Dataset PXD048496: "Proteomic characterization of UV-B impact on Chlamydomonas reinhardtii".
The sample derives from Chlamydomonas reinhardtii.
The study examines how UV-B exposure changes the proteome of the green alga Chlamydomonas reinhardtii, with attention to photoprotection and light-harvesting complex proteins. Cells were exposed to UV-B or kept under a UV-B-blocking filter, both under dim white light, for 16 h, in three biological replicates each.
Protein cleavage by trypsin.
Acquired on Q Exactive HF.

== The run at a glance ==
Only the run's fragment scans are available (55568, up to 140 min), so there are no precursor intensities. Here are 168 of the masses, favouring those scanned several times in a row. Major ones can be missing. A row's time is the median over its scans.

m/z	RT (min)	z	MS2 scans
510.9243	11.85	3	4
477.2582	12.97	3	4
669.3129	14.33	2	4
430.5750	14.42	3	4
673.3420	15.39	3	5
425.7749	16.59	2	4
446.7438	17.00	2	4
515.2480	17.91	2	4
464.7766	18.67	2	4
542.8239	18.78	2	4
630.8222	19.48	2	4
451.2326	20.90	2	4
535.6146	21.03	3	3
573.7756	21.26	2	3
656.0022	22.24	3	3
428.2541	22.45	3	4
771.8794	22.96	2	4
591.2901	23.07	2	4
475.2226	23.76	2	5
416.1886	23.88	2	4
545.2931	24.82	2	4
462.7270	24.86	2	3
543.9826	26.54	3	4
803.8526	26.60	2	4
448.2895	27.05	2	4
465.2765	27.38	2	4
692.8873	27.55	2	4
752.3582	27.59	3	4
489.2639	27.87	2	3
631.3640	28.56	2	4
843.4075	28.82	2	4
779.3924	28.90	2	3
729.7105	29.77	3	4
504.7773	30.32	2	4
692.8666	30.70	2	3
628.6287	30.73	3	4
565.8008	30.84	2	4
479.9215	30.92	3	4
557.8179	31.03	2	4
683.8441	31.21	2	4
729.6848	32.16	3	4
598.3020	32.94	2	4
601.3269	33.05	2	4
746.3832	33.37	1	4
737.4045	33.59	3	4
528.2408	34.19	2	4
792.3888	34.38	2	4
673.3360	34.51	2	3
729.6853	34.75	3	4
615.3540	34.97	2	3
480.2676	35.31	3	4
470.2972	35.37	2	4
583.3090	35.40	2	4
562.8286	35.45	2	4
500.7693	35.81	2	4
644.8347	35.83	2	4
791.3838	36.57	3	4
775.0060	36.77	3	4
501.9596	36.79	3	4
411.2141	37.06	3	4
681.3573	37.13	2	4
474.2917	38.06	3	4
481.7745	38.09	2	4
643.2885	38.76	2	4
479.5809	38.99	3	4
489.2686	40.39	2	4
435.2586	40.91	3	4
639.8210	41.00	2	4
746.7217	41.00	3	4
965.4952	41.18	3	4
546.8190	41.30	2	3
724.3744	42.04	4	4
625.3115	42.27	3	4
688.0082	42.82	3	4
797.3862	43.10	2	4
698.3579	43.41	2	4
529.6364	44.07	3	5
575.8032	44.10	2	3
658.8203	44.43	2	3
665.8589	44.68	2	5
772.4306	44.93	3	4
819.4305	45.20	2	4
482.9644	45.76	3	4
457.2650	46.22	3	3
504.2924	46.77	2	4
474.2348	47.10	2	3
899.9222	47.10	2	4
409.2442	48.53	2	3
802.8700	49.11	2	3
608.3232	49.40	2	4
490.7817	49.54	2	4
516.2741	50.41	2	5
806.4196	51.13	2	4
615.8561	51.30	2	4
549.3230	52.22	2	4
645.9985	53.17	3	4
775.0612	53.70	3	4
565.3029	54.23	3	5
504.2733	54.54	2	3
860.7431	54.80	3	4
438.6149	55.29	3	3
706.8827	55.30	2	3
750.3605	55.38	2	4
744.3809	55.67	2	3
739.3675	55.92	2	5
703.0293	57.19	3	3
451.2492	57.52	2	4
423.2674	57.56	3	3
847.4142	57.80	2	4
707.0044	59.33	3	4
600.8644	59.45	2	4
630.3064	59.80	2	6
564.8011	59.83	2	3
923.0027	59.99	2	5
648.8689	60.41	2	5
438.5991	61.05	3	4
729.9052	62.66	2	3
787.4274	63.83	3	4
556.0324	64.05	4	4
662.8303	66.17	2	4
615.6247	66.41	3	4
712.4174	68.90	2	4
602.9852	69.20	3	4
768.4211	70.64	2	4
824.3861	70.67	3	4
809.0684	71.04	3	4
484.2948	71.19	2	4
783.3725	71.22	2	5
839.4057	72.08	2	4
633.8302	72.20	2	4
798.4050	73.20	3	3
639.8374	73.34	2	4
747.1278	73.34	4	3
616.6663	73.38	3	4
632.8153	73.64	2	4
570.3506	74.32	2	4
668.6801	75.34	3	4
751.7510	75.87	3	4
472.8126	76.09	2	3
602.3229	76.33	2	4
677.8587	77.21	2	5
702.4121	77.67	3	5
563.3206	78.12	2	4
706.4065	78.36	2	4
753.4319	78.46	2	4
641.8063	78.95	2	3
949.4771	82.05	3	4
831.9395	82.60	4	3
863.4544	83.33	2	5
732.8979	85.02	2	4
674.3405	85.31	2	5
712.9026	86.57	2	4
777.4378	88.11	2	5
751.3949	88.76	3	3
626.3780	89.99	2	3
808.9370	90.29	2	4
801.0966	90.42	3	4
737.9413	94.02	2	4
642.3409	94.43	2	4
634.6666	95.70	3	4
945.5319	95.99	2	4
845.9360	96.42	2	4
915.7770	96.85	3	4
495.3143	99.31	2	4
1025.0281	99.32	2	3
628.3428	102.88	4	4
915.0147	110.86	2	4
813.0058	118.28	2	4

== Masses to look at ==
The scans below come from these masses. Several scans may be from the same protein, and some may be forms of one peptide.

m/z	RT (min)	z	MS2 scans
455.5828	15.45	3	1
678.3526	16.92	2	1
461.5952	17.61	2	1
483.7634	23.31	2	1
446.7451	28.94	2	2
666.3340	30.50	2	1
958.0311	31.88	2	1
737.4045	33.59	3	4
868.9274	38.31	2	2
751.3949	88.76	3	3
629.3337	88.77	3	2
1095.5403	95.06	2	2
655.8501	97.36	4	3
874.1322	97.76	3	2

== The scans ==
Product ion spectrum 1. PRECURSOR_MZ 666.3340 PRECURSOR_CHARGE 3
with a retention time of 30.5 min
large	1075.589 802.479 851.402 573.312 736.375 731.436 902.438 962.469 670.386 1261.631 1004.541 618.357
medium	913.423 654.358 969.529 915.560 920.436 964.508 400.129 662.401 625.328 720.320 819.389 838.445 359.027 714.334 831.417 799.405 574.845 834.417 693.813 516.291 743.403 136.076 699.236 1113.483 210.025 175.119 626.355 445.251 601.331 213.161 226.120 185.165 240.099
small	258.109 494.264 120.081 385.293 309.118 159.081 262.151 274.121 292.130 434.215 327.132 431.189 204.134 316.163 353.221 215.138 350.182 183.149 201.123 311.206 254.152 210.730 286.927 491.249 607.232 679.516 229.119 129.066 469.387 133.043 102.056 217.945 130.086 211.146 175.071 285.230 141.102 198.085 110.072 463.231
Proposed peptide: SSSSNKEVTLLDYGAGNVR, probability 0.99
Source protein: Uncharacterized protein (CHLRE_11g481500v5, A0A2K3D8R8)
Fragment matches: 102.056 immonium E; 136.076 immonium Y; 175.071 b2; 175.119 y1; 292.130 internal YGA; 445.251 y4; 516.291 y5; 573.312 y6; 720.320 b7; 736.375 y7; 819.389 b8; 851.402 y8; 920.436 b9; 1261.631 b12

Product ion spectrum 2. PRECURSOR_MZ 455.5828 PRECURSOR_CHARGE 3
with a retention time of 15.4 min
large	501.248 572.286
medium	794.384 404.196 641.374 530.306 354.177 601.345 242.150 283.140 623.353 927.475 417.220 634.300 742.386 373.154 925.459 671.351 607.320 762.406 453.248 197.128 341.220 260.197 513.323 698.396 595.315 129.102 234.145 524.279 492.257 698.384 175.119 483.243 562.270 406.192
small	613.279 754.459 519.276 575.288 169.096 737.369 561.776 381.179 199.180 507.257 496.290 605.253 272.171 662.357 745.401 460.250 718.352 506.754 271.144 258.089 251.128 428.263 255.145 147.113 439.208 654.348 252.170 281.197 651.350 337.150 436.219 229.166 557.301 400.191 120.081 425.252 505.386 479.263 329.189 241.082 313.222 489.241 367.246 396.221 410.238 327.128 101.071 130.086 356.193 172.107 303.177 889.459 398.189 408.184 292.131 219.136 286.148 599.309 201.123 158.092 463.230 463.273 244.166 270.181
Proposed peptide: AAVVPGQAVAPPC[Carbamidomethyl]K, probability 0.99
Source protein: Chlorophyll a-b binding protein, chloroplastic (LhcI-5, Q75VY6)
Fragment matches: 101.071 immonium Q; 129.102 y1-H2O; 130.086 y1-NH3; 147.113 y1; 242.150 b3; 251.128 y4²⁺; 270.181 internal AVV; 283.140 internal PGQ; 313.222 a4; 341.220 b4; 354.177 internal PGQA; 356.193 internal GQAV; 404.196 y3; 453.248 internal PGQAV; 501.248 y4; 524.279 internal PGQAVA; 572.286 y5; 623.353 b7; 671.351 y6; 742.386 y7; 927.475 y9

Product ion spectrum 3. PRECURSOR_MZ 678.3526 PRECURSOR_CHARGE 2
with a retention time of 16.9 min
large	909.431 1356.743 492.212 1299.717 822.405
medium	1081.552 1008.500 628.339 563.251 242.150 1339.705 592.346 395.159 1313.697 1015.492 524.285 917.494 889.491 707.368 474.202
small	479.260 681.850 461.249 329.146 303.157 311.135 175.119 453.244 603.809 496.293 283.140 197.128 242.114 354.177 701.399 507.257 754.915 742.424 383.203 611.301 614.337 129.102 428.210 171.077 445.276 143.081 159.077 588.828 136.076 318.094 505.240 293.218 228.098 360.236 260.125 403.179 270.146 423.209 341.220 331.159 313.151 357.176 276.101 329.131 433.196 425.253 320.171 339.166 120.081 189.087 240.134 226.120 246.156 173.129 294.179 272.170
Proposed peptide: no peptide assigned

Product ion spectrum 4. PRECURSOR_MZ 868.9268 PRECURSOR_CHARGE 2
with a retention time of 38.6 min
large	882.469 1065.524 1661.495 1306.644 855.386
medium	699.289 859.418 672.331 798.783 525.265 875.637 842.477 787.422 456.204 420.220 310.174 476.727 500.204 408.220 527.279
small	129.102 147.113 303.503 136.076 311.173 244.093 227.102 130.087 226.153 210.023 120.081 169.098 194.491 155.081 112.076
Proposed peptide: K[Formyl]PGSVDQDPIFSQYK, probability 0.30; or KPGS[Formyl]VDQDPIFSQYK, probability 0.30; or [Formyl]-KPGSVDQDPIFSQYK, probability 0.25
The doubt is over which residue is modified.
Source protein: Chlorophyll a-b binding protein, chloroplastic (LhcI-5, Q75VY6)
Fragment matches for the leading candidate: 120.081 immonium F; 129.102 a1; 130.087 y1-NH3; 136.076 immonium Y; 147.113 y1; 155.081 internal PG; 226.153 a2; 244.093 internal DQ; 310.174 y2; 311.173 b3; 420.220 y3-H2O; 476.727 b9²⁺; 525.265 y4; 672.331 y5; 855.386 b8; 882.469 y7; 1065.524 b10

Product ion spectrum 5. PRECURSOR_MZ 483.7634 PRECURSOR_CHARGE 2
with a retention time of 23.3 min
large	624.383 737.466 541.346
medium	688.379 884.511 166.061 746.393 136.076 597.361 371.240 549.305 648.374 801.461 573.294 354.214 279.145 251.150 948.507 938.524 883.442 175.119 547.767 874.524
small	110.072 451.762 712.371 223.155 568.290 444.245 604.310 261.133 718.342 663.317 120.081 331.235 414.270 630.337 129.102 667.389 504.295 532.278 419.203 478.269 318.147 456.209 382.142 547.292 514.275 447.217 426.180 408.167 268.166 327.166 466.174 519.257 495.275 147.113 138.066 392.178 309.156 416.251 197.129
Proposed peptide: [Formyl]-HIM[Oxidation]GLPVR, probability 0.90
Source protein: Uncharacterized protein (CHLRE_12g493950v5, A8JDP6)
Fragment matches: 110.072 immonium H; 138.066 a1; 166.061 b1; 175.119 y1; 251.150 a2; 261.133 b2-H2O; 268.166 internal GLP; 279.145 b2; 318.147 internal IM[Oxidation]G; 354.214 y3-NH3; 371.240 y3; 408.167 b3-H2O; 419.203 b4-CH4SO; 426.180 b3; 451.762 parent-CH4SO²⁺; 541.346 y5; 624.383 y6-CH4SO; 688.379 y6; 737.466 y7-CH4SO; 801.461 y7

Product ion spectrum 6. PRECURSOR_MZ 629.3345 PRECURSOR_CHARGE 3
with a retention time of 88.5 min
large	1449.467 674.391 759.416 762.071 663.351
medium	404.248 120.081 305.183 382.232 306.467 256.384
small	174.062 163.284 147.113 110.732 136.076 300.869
Proposed peptide: LAM[Oxidation]LAFVGFVM[Oxidation]AAQVTGK, probability 0.90
Source protein: Chlorophyll a-b binding protein, chloroplastic (LhcI-5, Q75VY6)
Fragment matches: 120.081 immonium F; 147.113 y1; 305.183 y3; 404.248 y4; 663.351 b6; 674.391 y7

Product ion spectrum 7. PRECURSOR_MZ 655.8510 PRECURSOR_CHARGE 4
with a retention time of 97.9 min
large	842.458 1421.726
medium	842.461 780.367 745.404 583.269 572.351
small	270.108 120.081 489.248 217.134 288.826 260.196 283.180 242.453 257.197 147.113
Proposed peptide: LPPHEVGYPGGVFAPFIPGDLAELK, probability 0.60
Source protein: Chlorophyll a-b binding protein, chloroplastic (LhcI-5, Q75VY6), if the peptide is right
Fragment matches: 120.081 immonium F; 147.113 y1; 260.196 y2; 270.108 internal PGD; 583.269 internal PGDLAE; 745.404 y7; 842.461 y8; 1421.726 b14

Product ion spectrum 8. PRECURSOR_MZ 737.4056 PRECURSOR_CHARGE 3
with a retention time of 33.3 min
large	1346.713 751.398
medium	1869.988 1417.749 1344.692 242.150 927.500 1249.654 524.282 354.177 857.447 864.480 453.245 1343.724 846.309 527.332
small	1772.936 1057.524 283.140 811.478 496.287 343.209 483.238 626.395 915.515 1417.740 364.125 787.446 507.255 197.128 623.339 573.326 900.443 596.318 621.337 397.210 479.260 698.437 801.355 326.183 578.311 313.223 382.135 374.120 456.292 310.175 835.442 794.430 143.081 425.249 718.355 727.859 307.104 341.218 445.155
Relative to scan 2, the neutral mass is about 845.47 Da heavier. The peaks in common include scan 2's b3 and b4. Moved by the same mass: scan 2's y3 to 1249.654 (y11 here), y5 to 1417.749 (y13 here), y9 to 1772.936 (y17 here).
Proposed peptide: AAVVPGQAVAPPC[Carbamidomethyl]KIPASVSYK, probability 0.99
Source protein: Chlorophyll a-b binding protein, chloroplastic (LhcI-5, Q75VY6)
Fragment matches: 143.081 b2; 197.128 internal VP; 242.150 b3; 283.140 internal PGQ; 310.175 y2; 313.223 a4; 341.218 b4; 354.177 internal PGQA; 397.210 y3; 453.245 internal PGQAV; 483.238 internal PPC[Carbamidomethyl]K; 524.282 internal PGQAVA; 596.318 internal PPC[Carbamidomethyl]KI; 751.398 y7; 794.430 y15²⁺; 1249.654 y11; 1346.713 b14; 1417.749 y13; 1772.936 y17; 1869.988 y18

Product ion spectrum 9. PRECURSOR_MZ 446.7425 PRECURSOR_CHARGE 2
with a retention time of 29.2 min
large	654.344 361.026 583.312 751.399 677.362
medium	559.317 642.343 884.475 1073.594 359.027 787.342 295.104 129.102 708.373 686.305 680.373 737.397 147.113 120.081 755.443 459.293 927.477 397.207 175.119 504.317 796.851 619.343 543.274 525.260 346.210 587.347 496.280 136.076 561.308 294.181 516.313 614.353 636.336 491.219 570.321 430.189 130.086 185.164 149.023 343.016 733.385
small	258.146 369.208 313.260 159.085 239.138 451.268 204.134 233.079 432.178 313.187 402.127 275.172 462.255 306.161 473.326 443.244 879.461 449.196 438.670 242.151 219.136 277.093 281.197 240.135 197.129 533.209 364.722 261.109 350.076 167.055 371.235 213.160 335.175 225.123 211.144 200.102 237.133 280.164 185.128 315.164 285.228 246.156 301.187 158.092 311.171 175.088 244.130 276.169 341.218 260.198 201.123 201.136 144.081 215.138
Proposed peptide: [Formyl]-IPASVSYK, probability 0.85
Source protein: Chlorophyll a-b binding protein, chloroplastic (LhcI-5, Q75VY6)
Fragment matches: 129.102 y1-H2O; 130.086 y1-NH3; 136.076 immonium Y; 147.113 y1; 211.144 a2; 239.138 b2; 240.135 internal ASV-H2O; 258.146 internal ASV; 397.207 b4; 496.280 b5; 583.312 b6; 636.336 y6-H2O; 654.344 y6; 733.385 y7-H2O; 751.399 y7

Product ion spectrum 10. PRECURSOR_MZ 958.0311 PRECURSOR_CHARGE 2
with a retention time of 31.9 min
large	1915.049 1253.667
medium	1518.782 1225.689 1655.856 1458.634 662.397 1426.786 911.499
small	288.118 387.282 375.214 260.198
Proposed peptide: ASSRPLWLPGSTPPAHLK, probability 0.60
Source protein: Chlorophyll a-b binding protein, chloroplastic (LhcI-5, Q75VY6), if the peptide is right
Fragment matches: 260.198 y2; 662.397 y6; 911.499 b8; 1253.667 b12; 1518.782 b15; 1655.856 b16; 1915.049 parent

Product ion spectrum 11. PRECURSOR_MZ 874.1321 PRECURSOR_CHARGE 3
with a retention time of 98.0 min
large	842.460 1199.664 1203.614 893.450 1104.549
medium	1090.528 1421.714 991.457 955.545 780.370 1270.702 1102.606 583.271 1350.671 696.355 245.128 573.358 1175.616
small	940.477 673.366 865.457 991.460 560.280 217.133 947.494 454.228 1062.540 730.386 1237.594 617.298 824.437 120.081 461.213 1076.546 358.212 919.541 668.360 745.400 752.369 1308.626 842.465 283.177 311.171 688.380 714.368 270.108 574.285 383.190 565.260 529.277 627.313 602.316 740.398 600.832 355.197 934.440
Proposed peptide: LPPHEVGYPGGVFAPFIPGDLAELK, probability 0.99
Source protein: Chlorophyll a-b binding protein, chloroplastic (LhcI-5, Q75VY6)
Fragment matches: 120.081 immonium F; 217.133 internal PF-CO; 245.128 internal PF; 270.108 internal PGD; 311.171 internal PGGV; 358.212 internal PFI; 383.190 internal IPGD; 454.228 internal PGDLA; 461.213 internal PPHE; 529.277 internal PGGVFA; 560.280 internal PPHEV; 573.358 y5; 583.271 internal PGDLAE; 602.316 b12²⁺; 617.298 internal PPHEVG; 627.313 internal PFIPGD; 673.366 b6; 688.380 y6; 730.386 b7; 745.400 y7; 842.460 y8; 865.457 a8; 893.450 b8; 955.545 y9; 1076.546 a11; 1102.606 y10; 1104.549 b11; 1175.616 a12; 1199.664 y11; 1203.614 b12; 1270.702 y12; 1350.671 b13; 1421.714 b14

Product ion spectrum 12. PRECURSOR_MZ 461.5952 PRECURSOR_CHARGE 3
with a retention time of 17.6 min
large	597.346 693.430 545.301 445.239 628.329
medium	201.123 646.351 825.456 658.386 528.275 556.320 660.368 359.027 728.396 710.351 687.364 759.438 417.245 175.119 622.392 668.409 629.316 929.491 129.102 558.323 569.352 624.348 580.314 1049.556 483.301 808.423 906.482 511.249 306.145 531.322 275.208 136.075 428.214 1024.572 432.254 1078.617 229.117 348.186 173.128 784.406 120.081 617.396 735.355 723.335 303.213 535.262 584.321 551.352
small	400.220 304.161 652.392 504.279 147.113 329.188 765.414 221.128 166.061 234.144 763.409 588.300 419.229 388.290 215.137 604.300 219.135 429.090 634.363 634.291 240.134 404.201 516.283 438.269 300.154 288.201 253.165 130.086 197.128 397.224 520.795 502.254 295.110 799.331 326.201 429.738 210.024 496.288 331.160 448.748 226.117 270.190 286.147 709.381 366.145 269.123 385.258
Proposed peptide: LRVNNVEIPNSK, probability 0.99
Source protein: Uncharacterized protein (CHLRE_12g493950v5, A8JDP6)
Fragment matches: 129.102 y1-H2O; 130.086 y1-NH3; 147.113 y1; 234.144 y2; 253.165 b2-NH3; 270.190 b2; 331.160 y3-NH3; 348.186 y3; 428.214 y4-NH3; 445.239 y4; 483.301 b4; 558.323 y5; 569.352 a5; 580.314 b5-NH3; 597.346 b5; 687.364 y6; 808.423 b7-NH3; 825.456 b7

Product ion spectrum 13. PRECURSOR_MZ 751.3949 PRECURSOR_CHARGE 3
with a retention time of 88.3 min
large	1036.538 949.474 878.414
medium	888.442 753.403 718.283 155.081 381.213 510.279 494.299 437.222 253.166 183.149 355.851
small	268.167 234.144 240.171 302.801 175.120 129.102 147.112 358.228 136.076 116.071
Proposed peptide: GPIAALQEHLADPWGTTIFSK, probability 0.90
Source protein: Chlorophyll a-b binding protein, chloroplastic (LhcI-5, Q75VY6)
Fragment matches: 129.102 y1-H2O; 147.112 y1; 155.081 b2; 234.144 y2; 240.171 a3; 268.167 b3; 381.213 y3; 494.299 y4; 753.403 y7; 1036.538 y9

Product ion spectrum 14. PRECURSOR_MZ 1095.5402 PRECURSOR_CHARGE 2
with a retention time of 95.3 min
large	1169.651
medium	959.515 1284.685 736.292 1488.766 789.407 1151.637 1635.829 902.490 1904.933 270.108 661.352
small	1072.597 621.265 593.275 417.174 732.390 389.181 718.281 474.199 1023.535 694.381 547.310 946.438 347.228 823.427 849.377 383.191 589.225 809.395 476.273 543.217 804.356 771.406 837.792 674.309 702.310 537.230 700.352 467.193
Proposed peptide: GDLPGDFGFDPLGLGANAESLK, probability 0.99
Source protein: Chlorophyll a-b binding protein, chloroplastic (LhcI-5, Q75VY6)
Fragment matches: 270.108 internal PGD; 347.228 y3; 383.191 b4; 417.174 internal PGDF; 467.193 internal DFGF; 474.199 internal PGDFG; 476.273 y4; 537.230 b6-H2O; 547.310 y5; 621.265 internal PGDFGF; 661.352 y6; 674.309 a7; 702.310 b7; 732.390 y7; 771.406 y8-H2O; 789.407 y8; 902.490 y9; 959.515 y10; 1072.597 y11; 1151.637 y12-H2O; 1169.651 y12; 1284.685 y13; 1488.766 y15; 1635.829 y16; 1904.933 y19

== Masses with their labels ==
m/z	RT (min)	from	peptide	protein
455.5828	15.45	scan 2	AAVVPGQAVAPPC[Carbamidomethyl]K	LhcI-5
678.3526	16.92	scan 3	unknown	-
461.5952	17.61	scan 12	LRVNNVEIPNSK	Uncharacterized protein (A8JDP6)
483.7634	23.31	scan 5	[Formyl]-HIM[Oxidation]GLPVR	Uncharacterized protein (A8JDP6)
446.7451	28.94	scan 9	[Formyl]-IPASVSYK	LhcI-5
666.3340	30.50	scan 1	SSSSNKEVTLLDYGAGNVR	Uncharacterized protein (A0A2K3D8R8)
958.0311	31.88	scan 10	ASSRPLWLPGSTPPAHLK (uncertain)	LhcI-5, if the peptide is right
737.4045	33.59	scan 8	AAVVPGQAVAPPC[Carbamidomethyl]KIPASVSYK	LhcI-5
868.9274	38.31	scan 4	K[Formyl]PGSVDQDPIFSQYK (site uncertain)	LhcI-5
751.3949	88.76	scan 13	GPIAALQEHLADPWGTTIFSK	LhcI-5
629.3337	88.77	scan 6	LAM[Oxidation]LAFVGFVM[Oxidation]AAQVTGK	LhcI-5
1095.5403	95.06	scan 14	GDLPGDFGFDPLGLGANAESLK	LhcI-5
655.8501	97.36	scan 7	LPPHEVGYPGGVFAPFIPGDLAELK (uncertain)	LhcI-5, if the peptide is right
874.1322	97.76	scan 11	LPPHEVGYPGGVFAPFIPGDLAELK	LhcI-5

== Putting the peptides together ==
- Scans 2, 4, 6, 8, 9, 11, 13 and 14: 8 peptides of Chlorophyll a-b binding protein, chloroplastic (LhcI-5, Q75VY6). These scans cover residues 44-65, 134-173 and 182-242 of its 257 residues. Scans 7 and 10 may belong here too.
- Scans 5 and 12: 2 peptides of Uncharacterized protein (CHLRE_12g493950v5, A8JDP6). These scans cover residues 43-54 and 131-138 of its 164 residues.